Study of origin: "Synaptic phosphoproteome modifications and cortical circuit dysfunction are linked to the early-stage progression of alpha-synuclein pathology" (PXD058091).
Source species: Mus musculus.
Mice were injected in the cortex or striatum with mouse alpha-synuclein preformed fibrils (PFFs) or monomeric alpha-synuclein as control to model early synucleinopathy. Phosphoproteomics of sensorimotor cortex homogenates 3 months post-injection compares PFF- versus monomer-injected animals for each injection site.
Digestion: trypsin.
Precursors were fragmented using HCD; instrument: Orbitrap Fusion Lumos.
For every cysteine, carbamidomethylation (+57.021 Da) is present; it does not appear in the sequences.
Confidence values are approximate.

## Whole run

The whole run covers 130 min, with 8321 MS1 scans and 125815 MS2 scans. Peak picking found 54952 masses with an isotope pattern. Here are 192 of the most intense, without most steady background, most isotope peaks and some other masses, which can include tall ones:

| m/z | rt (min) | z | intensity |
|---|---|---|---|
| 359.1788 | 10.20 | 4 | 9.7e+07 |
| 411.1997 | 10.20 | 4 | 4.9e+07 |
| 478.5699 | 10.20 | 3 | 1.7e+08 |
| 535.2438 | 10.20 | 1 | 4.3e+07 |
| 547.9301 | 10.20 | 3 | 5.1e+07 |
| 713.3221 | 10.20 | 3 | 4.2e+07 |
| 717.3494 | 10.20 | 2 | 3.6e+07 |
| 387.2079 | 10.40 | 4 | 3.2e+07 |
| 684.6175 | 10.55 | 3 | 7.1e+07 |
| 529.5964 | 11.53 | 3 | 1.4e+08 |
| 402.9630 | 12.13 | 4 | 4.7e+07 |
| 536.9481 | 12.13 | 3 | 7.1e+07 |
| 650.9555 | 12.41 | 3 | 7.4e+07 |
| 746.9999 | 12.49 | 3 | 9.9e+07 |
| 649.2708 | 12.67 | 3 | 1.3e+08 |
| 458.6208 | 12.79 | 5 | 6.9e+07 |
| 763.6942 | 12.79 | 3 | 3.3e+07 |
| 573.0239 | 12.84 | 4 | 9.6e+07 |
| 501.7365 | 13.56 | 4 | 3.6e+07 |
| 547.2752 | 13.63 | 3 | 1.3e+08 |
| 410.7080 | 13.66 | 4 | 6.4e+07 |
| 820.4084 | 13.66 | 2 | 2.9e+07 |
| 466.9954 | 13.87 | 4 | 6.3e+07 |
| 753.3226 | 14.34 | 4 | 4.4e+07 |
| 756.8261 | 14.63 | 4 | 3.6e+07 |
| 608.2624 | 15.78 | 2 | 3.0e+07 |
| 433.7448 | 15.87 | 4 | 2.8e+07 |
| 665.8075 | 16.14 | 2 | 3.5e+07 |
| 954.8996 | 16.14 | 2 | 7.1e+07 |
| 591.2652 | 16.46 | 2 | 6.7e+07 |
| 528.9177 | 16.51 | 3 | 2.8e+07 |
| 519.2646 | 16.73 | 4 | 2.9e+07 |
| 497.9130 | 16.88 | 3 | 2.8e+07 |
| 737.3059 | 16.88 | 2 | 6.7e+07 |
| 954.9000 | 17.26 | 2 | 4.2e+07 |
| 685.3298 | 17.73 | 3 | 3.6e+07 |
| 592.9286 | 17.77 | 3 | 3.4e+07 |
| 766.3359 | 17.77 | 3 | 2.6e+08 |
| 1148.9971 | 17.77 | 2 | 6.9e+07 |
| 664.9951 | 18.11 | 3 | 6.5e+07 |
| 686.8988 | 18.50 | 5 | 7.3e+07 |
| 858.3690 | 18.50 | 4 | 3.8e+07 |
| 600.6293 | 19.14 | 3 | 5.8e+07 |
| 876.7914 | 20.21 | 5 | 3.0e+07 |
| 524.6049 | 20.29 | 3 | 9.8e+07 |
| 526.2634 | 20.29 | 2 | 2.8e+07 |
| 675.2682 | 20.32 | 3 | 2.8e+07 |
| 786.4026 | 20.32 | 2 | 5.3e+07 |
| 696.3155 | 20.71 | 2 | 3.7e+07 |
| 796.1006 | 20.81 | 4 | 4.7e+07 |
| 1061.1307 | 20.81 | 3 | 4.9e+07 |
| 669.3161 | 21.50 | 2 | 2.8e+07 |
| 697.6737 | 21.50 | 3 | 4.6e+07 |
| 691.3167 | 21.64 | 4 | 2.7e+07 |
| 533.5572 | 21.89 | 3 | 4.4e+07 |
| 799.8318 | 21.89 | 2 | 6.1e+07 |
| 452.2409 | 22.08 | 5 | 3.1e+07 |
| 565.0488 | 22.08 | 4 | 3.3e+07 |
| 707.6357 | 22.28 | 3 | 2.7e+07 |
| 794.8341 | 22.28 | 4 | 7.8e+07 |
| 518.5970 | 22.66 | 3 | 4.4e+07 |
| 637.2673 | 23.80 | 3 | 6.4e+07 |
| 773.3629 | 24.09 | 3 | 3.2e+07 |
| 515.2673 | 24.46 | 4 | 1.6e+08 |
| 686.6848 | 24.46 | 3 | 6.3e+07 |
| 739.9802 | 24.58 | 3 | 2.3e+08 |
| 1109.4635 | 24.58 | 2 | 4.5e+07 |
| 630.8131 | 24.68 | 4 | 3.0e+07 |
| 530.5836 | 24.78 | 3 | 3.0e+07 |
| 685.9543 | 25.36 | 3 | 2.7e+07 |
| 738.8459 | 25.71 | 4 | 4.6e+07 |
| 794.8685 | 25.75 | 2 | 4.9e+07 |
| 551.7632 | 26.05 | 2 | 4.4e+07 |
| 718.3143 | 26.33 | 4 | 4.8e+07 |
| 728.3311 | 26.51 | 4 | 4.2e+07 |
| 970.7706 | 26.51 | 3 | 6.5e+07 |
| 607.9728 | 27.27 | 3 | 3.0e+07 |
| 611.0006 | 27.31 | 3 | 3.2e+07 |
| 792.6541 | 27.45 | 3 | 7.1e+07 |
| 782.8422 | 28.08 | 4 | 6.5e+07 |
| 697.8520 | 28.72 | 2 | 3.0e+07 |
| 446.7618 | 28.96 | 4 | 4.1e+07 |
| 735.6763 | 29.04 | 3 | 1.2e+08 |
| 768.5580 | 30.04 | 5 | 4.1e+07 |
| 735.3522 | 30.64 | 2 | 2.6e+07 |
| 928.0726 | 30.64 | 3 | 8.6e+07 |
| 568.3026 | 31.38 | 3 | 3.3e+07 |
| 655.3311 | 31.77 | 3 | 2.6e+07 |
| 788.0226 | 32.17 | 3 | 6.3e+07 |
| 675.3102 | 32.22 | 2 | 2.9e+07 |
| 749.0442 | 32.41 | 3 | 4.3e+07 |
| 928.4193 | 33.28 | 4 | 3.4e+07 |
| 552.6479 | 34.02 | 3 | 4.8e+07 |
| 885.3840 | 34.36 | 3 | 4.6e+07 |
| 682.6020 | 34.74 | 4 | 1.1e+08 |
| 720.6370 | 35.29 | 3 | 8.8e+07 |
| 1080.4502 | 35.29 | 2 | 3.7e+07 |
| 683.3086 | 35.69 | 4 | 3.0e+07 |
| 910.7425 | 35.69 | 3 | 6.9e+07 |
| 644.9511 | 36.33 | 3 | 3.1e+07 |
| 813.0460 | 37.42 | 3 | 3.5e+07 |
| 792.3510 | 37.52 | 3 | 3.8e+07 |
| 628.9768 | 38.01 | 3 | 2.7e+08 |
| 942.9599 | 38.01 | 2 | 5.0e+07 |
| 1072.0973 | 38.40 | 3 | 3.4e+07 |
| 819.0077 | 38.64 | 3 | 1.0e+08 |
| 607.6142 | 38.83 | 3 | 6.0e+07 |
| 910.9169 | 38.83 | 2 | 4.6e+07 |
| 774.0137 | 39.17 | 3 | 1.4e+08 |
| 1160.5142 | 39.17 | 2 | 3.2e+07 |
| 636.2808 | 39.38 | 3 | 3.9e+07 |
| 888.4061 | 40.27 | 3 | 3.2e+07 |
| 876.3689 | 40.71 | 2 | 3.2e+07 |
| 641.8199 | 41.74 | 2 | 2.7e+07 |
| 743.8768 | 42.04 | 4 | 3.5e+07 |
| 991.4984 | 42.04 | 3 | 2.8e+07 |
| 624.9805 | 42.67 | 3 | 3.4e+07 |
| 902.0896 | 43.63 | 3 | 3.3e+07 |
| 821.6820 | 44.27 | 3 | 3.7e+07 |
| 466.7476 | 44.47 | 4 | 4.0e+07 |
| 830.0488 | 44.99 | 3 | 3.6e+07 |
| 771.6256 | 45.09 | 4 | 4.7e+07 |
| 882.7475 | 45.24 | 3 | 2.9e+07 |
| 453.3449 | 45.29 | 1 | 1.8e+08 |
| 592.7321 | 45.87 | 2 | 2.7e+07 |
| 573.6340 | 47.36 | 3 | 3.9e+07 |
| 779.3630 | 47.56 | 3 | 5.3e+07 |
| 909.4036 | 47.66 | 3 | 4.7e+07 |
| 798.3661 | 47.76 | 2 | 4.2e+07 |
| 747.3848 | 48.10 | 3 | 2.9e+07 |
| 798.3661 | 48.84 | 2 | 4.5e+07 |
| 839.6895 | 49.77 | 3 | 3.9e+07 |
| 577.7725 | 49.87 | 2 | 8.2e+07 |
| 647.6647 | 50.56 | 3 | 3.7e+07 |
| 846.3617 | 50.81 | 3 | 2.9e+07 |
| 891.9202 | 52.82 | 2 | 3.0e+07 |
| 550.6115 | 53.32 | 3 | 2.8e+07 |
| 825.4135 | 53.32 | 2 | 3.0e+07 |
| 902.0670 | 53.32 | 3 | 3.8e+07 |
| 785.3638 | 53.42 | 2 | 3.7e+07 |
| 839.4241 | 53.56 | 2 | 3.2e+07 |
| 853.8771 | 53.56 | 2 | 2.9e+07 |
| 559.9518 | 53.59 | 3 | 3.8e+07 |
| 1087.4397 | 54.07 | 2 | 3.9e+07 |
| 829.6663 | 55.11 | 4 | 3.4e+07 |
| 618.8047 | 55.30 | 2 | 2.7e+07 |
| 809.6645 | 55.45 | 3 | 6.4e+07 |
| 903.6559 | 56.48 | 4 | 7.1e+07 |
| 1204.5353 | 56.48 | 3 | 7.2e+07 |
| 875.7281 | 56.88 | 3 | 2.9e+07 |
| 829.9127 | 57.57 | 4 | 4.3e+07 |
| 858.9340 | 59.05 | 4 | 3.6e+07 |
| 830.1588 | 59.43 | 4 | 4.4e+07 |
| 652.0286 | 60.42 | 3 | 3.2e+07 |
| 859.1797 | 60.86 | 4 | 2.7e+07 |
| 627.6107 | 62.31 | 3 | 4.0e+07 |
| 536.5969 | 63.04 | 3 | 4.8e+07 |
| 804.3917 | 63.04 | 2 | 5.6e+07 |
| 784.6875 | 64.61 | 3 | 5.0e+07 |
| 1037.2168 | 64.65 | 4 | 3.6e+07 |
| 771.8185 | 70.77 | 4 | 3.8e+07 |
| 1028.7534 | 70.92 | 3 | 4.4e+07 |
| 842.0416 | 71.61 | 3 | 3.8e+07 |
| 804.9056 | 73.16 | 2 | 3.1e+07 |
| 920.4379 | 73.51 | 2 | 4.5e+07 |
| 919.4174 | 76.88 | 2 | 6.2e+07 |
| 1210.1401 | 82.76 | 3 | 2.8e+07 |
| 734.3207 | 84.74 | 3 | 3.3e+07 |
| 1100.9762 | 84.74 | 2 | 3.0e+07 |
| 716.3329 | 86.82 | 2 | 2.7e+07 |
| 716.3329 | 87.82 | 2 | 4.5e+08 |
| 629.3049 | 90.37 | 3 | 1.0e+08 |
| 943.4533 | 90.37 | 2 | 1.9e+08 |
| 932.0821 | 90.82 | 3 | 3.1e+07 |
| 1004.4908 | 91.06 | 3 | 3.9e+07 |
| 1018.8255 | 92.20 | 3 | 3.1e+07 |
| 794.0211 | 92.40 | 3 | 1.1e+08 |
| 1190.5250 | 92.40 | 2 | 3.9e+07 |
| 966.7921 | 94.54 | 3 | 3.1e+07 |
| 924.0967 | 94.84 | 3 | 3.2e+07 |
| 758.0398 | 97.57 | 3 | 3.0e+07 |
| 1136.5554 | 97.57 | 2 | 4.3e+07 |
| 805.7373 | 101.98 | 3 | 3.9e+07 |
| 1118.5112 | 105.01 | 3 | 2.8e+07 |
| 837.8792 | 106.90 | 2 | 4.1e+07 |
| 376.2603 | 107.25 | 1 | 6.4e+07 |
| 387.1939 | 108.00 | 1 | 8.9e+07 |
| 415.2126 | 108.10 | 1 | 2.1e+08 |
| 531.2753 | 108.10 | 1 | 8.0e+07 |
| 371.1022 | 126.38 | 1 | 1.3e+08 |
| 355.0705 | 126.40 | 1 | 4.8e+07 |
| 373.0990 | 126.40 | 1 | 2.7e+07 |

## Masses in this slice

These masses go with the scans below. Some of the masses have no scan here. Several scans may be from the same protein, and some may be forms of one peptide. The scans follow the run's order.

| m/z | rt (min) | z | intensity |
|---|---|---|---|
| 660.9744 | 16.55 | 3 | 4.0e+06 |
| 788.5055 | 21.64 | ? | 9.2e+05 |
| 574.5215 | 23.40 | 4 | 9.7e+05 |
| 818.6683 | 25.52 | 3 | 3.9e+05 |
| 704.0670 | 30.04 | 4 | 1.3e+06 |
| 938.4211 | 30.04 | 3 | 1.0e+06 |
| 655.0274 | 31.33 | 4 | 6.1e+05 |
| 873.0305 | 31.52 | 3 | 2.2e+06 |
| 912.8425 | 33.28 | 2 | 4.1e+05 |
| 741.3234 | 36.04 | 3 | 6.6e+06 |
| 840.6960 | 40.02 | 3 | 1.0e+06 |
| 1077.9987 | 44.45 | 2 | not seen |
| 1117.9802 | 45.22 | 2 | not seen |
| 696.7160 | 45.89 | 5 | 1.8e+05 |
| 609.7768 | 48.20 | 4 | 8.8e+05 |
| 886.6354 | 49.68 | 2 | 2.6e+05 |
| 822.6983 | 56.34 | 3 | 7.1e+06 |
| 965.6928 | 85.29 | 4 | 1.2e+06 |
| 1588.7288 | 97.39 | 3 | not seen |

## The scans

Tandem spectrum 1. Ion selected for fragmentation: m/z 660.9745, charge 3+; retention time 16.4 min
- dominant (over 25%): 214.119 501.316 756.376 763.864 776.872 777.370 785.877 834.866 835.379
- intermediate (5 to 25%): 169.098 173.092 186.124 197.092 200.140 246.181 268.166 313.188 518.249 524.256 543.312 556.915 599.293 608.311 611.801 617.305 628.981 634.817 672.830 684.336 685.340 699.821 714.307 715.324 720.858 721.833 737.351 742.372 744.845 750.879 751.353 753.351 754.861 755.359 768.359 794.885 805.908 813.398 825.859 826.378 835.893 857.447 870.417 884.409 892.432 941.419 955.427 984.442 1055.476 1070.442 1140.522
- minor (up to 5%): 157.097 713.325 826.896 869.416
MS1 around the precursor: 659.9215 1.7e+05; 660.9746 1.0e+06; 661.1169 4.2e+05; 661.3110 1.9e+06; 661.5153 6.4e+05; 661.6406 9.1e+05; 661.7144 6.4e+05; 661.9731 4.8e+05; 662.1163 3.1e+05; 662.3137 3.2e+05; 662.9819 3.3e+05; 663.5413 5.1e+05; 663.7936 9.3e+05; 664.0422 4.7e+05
Proposed sequence: VNVPEESRN(+0.98)GETSPRT(+79.97)K
Estimated confidence: about even, 45%
Source protein: Gamma-adducin (Add3, Q9QYB5), if the peptide is right
Peak labels:
955.427,y8+
834.866,y14++
556.915,y14+++
884.409,y15++
941.419,y16++
214.119,b2+
313.188,b3+
755.359,b7+
751.353,y6-H2O+
857.447,y8-H3PO4+
608.311,y11-H3PO4++
672.830,y12-H3PO4++
785.877,y14-H3PO4++
825.859,y14-H2O++
892.432,y16-H3PO4++
197.092,b2-NH3+
737.351,b7-H2O+
186.124,a2+
714.307,int. PEESRN(+0.98)

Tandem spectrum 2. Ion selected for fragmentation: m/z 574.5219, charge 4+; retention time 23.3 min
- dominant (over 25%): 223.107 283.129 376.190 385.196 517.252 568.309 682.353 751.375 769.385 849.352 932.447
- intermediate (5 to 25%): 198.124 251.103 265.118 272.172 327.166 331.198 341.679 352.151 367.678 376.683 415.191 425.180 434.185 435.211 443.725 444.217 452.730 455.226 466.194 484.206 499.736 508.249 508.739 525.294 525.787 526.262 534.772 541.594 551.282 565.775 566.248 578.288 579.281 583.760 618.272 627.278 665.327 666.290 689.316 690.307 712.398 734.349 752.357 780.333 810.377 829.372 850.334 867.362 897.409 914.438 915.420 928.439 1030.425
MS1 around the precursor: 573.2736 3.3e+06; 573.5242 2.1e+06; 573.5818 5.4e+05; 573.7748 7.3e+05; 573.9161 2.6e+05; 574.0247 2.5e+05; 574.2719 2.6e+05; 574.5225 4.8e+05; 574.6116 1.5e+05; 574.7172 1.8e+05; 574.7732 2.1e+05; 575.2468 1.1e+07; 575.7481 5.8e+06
Proposed sequence: SPERTEEVLSPDGSPSKS(+79.97)PSK isolated at M+1
Estimated confidence: more likely than not, 70%
Other possibilities: SPERTEEVLSPDGSPS(+79.97)KSPSK isolated at M+1, less likely, 15%
Source protein: Gamma-adducin (Add3, Q9QYB5)
Peak labels for the first candidate:
331.198,y3+
810.377,y7+
897.409,y8+
583.760,y11++
627.278,y12++
829.372,b7+
415.191,b7++
928.439,b8+
712.398,y7-H3PO4+
534.772,y11-H3PO4++
578.288,y12-H3PO4++
618.272,y12-H2O++

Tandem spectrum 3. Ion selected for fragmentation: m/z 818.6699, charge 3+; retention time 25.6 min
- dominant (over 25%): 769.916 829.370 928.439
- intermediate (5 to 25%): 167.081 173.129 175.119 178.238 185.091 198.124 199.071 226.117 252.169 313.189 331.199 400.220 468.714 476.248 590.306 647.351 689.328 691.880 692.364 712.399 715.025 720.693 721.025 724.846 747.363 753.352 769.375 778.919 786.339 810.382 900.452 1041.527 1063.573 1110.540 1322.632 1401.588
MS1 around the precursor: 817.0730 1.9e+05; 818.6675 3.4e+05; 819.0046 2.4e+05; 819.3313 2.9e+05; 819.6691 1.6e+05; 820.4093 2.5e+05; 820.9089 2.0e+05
Proposed sequence: SPERTEEVLS(+79.97)PDGS(+79.97)PSKS(+79.97)PSK
Estimated confidence: highly likely, 85%
Source protein: Gamma-adducin (Add3, Q9QYB5)
Peak labels:
331.199,y3+
810.382,y7+
185.091,b2+
829.370,b7+
928.439,b8+
1041.527,b9+
313.189,y3-H2O+
400.220,y4-H3PO4+
712.399,y7-H3PO4+
468.714,y9-H3PO4++
167.081,b2-H2O+
1110.540,b10-H3PO4+
1322.632,b12-H3PO4+

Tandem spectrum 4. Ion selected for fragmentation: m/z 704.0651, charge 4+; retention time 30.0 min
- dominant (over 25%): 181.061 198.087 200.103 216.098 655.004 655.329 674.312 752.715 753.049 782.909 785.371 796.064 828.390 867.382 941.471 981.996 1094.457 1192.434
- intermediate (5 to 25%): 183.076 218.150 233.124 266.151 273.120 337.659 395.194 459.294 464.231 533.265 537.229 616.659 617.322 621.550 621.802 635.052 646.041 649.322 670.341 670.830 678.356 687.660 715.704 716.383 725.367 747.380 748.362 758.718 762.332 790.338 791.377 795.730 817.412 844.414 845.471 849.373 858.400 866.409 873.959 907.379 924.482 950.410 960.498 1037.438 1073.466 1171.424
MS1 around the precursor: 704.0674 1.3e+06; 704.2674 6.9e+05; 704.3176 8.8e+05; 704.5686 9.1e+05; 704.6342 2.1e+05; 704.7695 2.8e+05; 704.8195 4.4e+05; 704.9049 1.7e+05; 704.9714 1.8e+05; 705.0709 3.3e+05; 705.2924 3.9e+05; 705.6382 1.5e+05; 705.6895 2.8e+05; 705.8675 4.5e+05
Proposed sequence: GSAQES(+79.97)LDTIS(+79.97)PKNQHDEKELQAK
Estimated confidence: highly likely, 90%
Other possibilities: GS(+79.97)AQESLDTIS(+79.97)PKNQHDEKELQAK, less likely, 5%
Source protein: Microtubule-associated protein 2 (Map2, P20357)
Peak labels for the first candidate:
218.150,y2+
459.294,y4+
845.471,y7+
960.498,y8+
670.341,y11++
782.909,y13++
866.409,y14++
649.322,y16+++
687.660,y17+++
725.367,y18+++
216.098,b3+
817.412,y14-H3PO4++
873.959,y15-H3PO4++
924.482,y16-H3PO4++
981.996,y17-H3PO4++
198.087,b3-H2O+

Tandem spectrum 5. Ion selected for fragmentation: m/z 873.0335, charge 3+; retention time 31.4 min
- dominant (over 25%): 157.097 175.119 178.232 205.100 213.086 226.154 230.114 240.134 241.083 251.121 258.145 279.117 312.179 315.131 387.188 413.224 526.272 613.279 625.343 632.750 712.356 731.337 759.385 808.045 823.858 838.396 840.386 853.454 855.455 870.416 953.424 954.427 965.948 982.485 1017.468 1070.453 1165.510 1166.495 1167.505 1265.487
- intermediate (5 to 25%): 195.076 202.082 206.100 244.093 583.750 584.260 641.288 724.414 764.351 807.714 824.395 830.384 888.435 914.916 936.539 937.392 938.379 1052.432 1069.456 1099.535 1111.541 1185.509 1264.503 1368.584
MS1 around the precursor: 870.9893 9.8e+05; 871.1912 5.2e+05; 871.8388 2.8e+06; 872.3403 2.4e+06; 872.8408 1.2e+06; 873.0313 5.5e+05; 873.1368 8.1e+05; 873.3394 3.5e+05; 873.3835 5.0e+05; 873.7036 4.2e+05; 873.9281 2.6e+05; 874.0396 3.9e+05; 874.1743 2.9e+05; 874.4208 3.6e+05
Proposed sequence: TQELRS(+79.97)AKDS(+79.97)DDEEEVVHVDR
Estimated confidence: highly likely, 85%
Source protein: Syntaxin-1B (Stx1b, P61264)
Peak labels:
175.119,y1+
526.272,y4+
625.343,y5+
724.414,y6+
853.454,y7+
982.485,y8+
1111.541,y9+
230.114,b2+
213.086,b2-NH3+

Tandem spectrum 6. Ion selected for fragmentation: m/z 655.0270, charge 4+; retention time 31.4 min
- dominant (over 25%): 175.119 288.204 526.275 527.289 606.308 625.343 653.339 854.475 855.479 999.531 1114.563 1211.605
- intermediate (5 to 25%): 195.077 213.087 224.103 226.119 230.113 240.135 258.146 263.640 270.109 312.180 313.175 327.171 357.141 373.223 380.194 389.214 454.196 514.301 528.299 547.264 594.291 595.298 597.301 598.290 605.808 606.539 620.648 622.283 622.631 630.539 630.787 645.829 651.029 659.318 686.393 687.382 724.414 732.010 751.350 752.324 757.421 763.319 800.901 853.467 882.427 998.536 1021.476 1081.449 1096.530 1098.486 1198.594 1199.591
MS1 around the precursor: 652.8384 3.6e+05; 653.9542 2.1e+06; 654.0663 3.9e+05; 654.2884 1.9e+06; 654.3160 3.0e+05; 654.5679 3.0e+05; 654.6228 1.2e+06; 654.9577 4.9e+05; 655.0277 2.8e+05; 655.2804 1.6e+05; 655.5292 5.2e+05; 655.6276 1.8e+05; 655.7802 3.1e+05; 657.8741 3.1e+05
Same neutral mass as scan 5, in a different charge state and at about the same time. Recurring here: that scan's b2+, y1+, y4+, y5+ and y6+.
Proposed sequence: TQELRS(+79.97)AKDS(+79.97)DDEEEVVHVDR
Estimated confidence: highly likely, 90%
Source protein: Syntaxin-1B (Stx1b, P61264)
Peak labels:
175.119,y1+
389.214,y3+
526.275,y4+
263.640,y4++
625.343,y5+
313.175,y5++
724.414,y6+
230.113,b2+
547.264,y9-H2O++
763.319,y13-H3PO4++
213.087,b2-NH3+
630.539,precursor-H3PO4++++
630.787,precursor-H3PO4++++ isotope

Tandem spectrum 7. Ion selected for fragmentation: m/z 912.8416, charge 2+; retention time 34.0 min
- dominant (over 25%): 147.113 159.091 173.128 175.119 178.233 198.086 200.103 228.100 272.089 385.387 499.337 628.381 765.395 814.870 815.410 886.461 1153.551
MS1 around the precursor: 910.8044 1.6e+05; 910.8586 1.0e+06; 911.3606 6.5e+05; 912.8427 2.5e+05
Proposed sequence: SS(+79.97)DWS(+79.97)SEEEEPVRK
Estimated confidence: less likely, 20%
Other possibilities: S(+79.97)SDWS(+79.97)SEEEEPVRK, less likely, 20%; S(+79.97)SDWSS(+79.97)EEEEPVRK, less likely, 15%; SS(+79.97)DWSS(+79.97)EEEEPVRK, less likely, 15%
Source protein: Atlastin-1 (Atl1, Q8BH66), if the peptide is right
Peak labels for the first candidate:
147.113,y1+
499.337,y4+
628.381,y5+
886.461,y7+
272.089,b3-H3PO4+
159.091,Imm-W

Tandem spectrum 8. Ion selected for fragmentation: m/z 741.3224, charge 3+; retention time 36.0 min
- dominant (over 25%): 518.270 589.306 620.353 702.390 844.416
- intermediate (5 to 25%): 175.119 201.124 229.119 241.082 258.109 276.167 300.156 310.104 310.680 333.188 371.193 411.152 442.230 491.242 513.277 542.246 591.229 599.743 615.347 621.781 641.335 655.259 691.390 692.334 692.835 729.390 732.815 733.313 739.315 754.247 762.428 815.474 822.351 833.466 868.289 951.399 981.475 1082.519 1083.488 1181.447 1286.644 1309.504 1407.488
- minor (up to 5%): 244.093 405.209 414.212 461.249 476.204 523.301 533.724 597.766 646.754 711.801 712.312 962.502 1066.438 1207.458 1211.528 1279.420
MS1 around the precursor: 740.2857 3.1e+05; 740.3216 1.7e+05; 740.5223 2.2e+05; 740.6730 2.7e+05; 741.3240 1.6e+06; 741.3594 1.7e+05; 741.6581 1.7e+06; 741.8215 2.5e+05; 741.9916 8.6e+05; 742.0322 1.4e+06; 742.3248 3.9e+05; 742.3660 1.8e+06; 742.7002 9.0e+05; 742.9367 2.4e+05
Proposed sequence: SRTS(+79.97)VQT(+79.97)EDDQLIAGQSAR
Estimated confidence: about even, 40%
Other possibilities: S(+79.97)RTSVQT(+79.97)EDDQLIAGQSAR, about even, 40%; SRT(+79.97)SVQT(+79.97)EDDQLIAGQSAR, less likely, 15%
Source protein: Catenin alpha-2 (Ctnna2, Q61301) (or a close relative)
Peak labels for the first candidate:
175.119,y1+
333.188,y3+
461.249,y4+
518.270,y5+
589.306,y6+
702.390,y7+
815.474,y8+
712.312,y18+++
739.315,b6+
1279.420,b10+
1407.488,b11+
414.212,b4-H3PO4+
513.277,b5-H3PO4+
641.335,b6-H3PO4+
822.351,b7-H3PO4+
951.399,b8-H3PO4+
476.204,b8-H3PO4++
1181.447,b10-H3PO4+
591.229,b10-H3PO4++
1309.504,b11-H3PO4+
655.259,b11-H3PO4++
711.801,b12-H3PO4++
244.093,int. DQ

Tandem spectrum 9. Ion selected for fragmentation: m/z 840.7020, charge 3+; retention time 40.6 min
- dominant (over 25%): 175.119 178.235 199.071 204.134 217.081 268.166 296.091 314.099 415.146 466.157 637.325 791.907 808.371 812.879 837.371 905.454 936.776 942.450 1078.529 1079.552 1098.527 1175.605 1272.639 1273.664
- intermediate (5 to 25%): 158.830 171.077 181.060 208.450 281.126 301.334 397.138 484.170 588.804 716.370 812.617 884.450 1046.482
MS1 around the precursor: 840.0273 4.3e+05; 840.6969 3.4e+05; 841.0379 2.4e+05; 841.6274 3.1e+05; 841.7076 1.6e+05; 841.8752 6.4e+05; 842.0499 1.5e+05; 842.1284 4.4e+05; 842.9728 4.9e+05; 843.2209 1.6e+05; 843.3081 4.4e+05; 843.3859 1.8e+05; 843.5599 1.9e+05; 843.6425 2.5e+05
Proposed sequence: (+42.01)-SS(+79.97)DTS(+79.97)PAVVTTPPPPSMPHKER
Estimated confidence: less likely, 15%
Other possibilities: (+42.01)-S(+79.97)SDTS(+79.97)PAVVTTPPPPSMPHKER, less likely, 15%; (+42.01)-SSDTS(+79.97)PAVVTT(+79.97)PPPPSMPHKER, less likely, 10%; (+42.01)-SSDTSPAVVT(+79.97)T(+79.97)PPPPSMPHKER, less likely, 10%
Source protein: Gamma-adducin (Add3, Q9QYB5), if the peptide is right
Peak labels for the first candidate:
175.119,y1+
884.450,y7+
1078.529,y9+
1175.605,y10+
1272.639,y11+
1046.482,y19-NH3++
199.071,b2-H3PO4+
314.099,b3-H3PO4+
415.146,b4-H3PO4+
268.166,int. PAV

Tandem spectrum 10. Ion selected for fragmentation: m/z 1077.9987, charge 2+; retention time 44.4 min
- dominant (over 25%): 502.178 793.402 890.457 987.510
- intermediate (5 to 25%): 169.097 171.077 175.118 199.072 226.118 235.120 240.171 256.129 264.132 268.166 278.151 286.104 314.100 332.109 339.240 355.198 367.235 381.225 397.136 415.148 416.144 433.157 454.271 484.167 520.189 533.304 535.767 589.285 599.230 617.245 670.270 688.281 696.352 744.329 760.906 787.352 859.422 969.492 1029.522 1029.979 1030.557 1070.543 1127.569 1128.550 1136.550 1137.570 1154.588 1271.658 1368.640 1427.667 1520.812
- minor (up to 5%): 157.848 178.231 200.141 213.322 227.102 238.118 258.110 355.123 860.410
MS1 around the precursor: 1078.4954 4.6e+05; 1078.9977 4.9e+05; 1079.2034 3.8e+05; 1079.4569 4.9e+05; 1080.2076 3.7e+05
Proposed sequence: (+42.01)-SSDTSPAVVTT(+79.97)PPPPSMPHK
Estimated confidence: highly likely, 95%
Source protein: Gamma-adducin (Add3, Q9QYB5)
Peak labels:
381.225,y3+
696.352,y6+
793.402,y7+
890.457,y8+
987.510,y9+
1368.640,y12+
332.109,b3+
433.157,b4+
520.189,b5+
617.245,b6+
688.281,b7+
787.352,b8+
969.492,y9-H2O+
1070.543,y10-H3PO4+
199.072,b2-H2O+
314.100,b3-H2O+
415.148,b4-H2O+
502.178,b5-H2O+
599.230,b6-H2O+
670.270,b7-H2O+
169.097,int. PA
235.120,int. PH
238.118,int. SPA-H2O
256.129,int. SPA
268.166,int. PAV
355.198,int. SPAV
367.235,int. PAVV

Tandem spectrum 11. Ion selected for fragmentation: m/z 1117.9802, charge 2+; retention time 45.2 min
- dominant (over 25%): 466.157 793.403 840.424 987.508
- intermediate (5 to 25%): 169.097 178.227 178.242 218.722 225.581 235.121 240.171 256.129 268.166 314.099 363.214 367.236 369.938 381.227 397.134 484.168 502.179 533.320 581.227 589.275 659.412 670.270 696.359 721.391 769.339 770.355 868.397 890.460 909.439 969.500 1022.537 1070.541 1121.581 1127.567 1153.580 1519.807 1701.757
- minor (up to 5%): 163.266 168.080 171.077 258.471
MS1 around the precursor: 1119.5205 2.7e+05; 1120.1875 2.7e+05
Proposed sequence: (+42.01)-S(+79.97)SDTSPAVVTT(+79.97)PPPPSMPHK
Estimated confidence: about even, 40%
Other possibilities: (+42.01)-SSDTS(+79.97)PAVVTT(+79.97)PPPPSMPHK, less likely, 30%; (+42.01)-SS(+79.97)DTSPAVVTT(+79.97)PPPPSMPHK, less likely, 20%
Source protein: Gamma-adducin (Add3, Q9QYB5)
Peak labels for the first candidate:
381.227,y3+
696.359,y6+
793.403,y7+
890.460,y8+
987.508,y9+
363.214,y3-H2O+
969.500,y9-H2O+
1070.541,y10-H3PO4+
314.099,b3-H3PO4+
502.179,b5-H3PO4+
670.270,b7-H3PO4+
769.339,b8-H3PO4+
868.397,b9-H3PO4+
169.097,int. PA
235.121,int. PH
256.129,int. SPA
268.166,int. PAV
367.236,int. PAVV

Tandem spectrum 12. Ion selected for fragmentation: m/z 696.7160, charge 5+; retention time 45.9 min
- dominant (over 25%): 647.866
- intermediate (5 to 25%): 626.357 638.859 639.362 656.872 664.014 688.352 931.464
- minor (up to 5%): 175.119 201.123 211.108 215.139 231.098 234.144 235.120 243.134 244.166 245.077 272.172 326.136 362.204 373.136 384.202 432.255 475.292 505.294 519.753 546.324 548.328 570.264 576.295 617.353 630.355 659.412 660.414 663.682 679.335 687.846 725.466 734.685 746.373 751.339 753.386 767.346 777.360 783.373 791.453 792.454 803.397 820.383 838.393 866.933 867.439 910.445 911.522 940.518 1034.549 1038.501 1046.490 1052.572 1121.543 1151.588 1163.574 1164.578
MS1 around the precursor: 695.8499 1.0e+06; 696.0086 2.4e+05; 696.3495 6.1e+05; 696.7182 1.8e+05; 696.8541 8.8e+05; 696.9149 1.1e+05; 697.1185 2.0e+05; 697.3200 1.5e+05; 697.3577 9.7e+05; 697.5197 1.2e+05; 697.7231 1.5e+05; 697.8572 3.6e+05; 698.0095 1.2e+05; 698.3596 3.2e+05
Proposed sequence: APHWTSASLTEAAAHPHS(+79.97)PEM(+15.99)KDQGGAGEGLSR
Estimated confidence: more likely than not, 70%
Other possibilities: APHWTSASLT(+79.97)EAAAHPHSPEM(+15.99)KDQGGAGEGLSR, less likely, 5%
Source protein: Microtubule-associated protein 2 (Map2, P20357), if the peptide is right
Peak labels for the first candidate:
175.119,y1+
432.255,y4+
746.373,y8+
803.397,y9+
931.464,y10+
1046.490,y11+
751.339,b7+
838.393,b8+
820.383,b8-H2O+

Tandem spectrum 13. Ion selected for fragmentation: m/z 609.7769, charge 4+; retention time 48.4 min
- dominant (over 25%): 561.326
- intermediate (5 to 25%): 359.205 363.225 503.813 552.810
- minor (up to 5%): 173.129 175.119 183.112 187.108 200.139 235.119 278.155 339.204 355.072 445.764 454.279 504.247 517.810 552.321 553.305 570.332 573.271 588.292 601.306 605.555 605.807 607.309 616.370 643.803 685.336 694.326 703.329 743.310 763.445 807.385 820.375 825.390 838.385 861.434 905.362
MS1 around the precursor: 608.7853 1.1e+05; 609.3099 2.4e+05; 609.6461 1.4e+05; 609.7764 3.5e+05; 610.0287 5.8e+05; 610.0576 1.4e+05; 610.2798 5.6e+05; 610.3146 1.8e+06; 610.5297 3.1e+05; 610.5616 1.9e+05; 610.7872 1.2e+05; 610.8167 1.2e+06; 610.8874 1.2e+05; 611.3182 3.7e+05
Proposed sequence: APHWTSASLTEAAAHPHS(+79.97)PEMK
Estimated confidence: highly likely, 85%
Source protein: Microtubule-associated protein 2 (Map2, P20357)
Peak labels:
278.155,y2+
504.247,y4+
905.362,y7+
743.310,y13++
838.385,b8+
573.271,y5-H3PO4+
807.385,y7-H3PO4+
643.803,y12-H3PO4++
694.326,y13-H3PO4++
820.375,b8-H2O+

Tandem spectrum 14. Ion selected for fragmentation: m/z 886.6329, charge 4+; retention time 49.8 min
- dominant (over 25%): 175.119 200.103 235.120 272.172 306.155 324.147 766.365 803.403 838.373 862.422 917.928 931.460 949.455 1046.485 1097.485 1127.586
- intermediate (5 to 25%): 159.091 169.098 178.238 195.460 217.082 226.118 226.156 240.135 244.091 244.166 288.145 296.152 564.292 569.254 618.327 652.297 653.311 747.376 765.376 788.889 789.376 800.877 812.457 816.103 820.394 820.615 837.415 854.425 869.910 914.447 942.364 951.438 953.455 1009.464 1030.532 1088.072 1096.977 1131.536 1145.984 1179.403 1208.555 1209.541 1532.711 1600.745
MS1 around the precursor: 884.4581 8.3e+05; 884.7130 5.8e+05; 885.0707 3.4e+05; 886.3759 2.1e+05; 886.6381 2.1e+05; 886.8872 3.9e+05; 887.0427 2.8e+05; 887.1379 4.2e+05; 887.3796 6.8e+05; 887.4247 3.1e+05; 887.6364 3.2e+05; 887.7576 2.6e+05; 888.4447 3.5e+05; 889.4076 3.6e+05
Proposed sequence: APHWTSASLT(+79.97)EAAAHPHS(+79.97)PEMKDQGGAGEGLSR
Estimated confidence: about even, 40%
Other possibilities: APHWTS(+79.97)ASLTEAAAHPHS(+79.97)PEMKDQGGAGEGLSR, less likely, 25%; APHWTSAS(+79.97)LTEAAAHPHS(+79.97)PEMKDQGGAGEGLSR, less likely, 15%; APHWT(+79.97)SASLTEAAAHPHS(+79.97)PEMKDQGGAGEGLSR, less likely, 5%
Source protein: Microtubule-associated protein 2 (Map2, P20357)
Peak labels for the first candidate:
175.119,y1+
618.327,y6+
803.403,y9+
931.460,y10+
1046.485,y11+
653.311,y13++
766.365,y15++
169.098,b2+
306.155,b3+
838.373,b8+
914.447,y10-NH3+
1600.745,y16-H3PO4+
800.877,y16-H3PO4++
917.928,y18-H3PO4++
1097.485,y21-H2O++
288.145,b3-H2O+
244.091,int. GEG
159.091,Imm-W

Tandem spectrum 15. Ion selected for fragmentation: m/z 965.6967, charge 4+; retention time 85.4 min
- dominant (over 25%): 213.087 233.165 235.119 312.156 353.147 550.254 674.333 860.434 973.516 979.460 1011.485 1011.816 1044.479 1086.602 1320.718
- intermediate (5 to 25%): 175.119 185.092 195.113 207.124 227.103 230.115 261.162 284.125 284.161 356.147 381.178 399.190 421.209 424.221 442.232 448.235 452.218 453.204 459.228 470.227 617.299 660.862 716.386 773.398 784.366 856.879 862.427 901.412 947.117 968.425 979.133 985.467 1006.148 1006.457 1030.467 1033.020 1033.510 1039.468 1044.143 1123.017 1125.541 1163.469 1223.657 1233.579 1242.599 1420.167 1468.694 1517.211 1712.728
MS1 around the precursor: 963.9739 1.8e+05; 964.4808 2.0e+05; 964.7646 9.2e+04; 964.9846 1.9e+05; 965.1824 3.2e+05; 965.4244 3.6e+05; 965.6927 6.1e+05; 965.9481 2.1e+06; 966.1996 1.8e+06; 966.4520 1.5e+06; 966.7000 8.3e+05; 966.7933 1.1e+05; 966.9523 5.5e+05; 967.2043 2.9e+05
Proposed sequence: FLPDVS(+79.97)APPPEEPHSDSEGAGSGAQPHLLSVPELCR
Estimated confidence: about even, 60%
Other possibilities: FLPDVSAPPPEEPHS(+79.97)DSEGAGSGAQPHLLSVPELCR, less likely, 15%; FLPDVSAPPPEEPHSDSEGAGS(+79.97)GAQPHLLSVPELCR, less likely, 5%; FLPDVSAPPPEEPHSDS(+79.97)EGAGSGAQPHLLSVPELCR, less likely, 5%
Source protein: Reticulophagy regulator 2 (Retreg2, Q6NS82)
Peak labels for the first candidate:
175.119,y1+
448.235,y3+
674.333,y5+
773.398,y6+
860.434,y7+
973.516,y8+
1086.602,y9+
1223.657,y10+
1320.718,y11+
660.862,y11++
1033.020,y20++
261.162,b2+
716.386,y12-NH3++
1125.541,y22-NH3++
1242.599,y24-NH3++
1420.167,y27-NH3++
1468.694,y28-NH3++
1517.211,y29-NH3++
233.165,a2+
284.161,int. SVP
312.156,int. PDV
356.147,int. PEE
421.209,int. PPPE
550.254,int. PPPEE

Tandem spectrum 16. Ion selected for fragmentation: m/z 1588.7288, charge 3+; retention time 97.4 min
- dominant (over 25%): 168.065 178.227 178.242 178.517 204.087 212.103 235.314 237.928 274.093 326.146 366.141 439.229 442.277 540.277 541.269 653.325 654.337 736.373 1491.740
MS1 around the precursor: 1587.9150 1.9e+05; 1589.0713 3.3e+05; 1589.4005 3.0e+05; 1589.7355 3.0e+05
Proposed sequence: no peptide assigned

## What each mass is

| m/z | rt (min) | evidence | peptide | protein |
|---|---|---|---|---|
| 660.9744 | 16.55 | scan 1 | VNVPEESRN(+0.98)GETSPRT(+79.97)K (only a guess) | Add3, if the peptide is right |
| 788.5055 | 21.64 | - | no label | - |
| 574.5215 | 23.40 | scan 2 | SPERTEEVLSPDGSPSKS(+79.97)PSK isolated at M+1 (site uncertain) | Add3 |
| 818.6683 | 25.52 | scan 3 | SPERTEEVLS(+79.97)PDGS(+79.97)PSKS(+79.97)PSK | Add3 |
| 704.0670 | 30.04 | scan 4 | GSAQES(+79.97)LDTIS(+79.97)PKNQHDEKELQAK (site uncertain) | Map2 |
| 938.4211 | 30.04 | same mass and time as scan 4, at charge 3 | GSAQES(+79.97)LDTIS(+79.97)PKNQHDEKELQAK (site uncertain) | Map2 |
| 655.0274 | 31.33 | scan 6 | TQELRS(+79.97)AKDS(+79.97)DDEEEVVHVDR | Stx1b |
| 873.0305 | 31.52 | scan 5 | TQELRS(+79.97)AKDS(+79.97)DDEEEVVHVDR | Stx1b |
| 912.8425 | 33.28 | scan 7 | SS(+79.97)DWS(+79.97)SEEEEPVRK (only a guess) | Atl1, if the peptide is right |
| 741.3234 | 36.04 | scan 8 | SRTS(+79.97)VQT(+79.97)EDDQLIAGQSAR (site uncertain) | Ctnna2 (or a close relative) |
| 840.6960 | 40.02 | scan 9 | (+42.01)-SS(+79.97)DTS(+79.97)PAVVTTPPPPSMPHKER (only a guess) | Add3, if the peptide is right |
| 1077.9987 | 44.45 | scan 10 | (+42.01)-SSDTSPAVVTT(+79.97)PPPPSMPHK | Add3 |
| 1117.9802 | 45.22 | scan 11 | (+42.01)-S(+79.97)SDTSPAVVTT(+79.97)PPPPSMPHK (site uncertain) | Add3 |
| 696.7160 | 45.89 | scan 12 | APHWTSASLTEAAAHPHS(+79.97)PEM(+15.99)KDQGGAGEGLSR (uncertain) | Map2, if the peptide is right |
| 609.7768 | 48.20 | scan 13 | APHWTSASLTEAAAHPHS(+79.97)PEMK | Map2 |
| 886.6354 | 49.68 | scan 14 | APHWTSASLT(+79.97)EAAAHPHS(+79.97)PEMKDQGGAGEGLSR (site uncertain) | Map2 |
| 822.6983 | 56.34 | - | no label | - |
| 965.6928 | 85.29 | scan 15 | FLPDVS(+79.97)APPPEEPHSDSEGAGSGAQPHLLSVPELCR (site uncertain) | Retreg2 |
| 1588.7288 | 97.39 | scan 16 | no label | - |

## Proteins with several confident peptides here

- Scans 2, 3, 10 and 11: 2 peptides of Gamma-adducin (Add3, Q9QYB5). These scans cover residues 2-21 and 664-684 of its 706 residues. Scans 1 and 9 may belong here too.
- Scans 4, 13 and 14: 3 peptides of Microtubule-associated protein 2 (Map2, P20357). These scans cover residues 11-43 and 598-621 of its 1828 residues. Scan 12 may belong here too.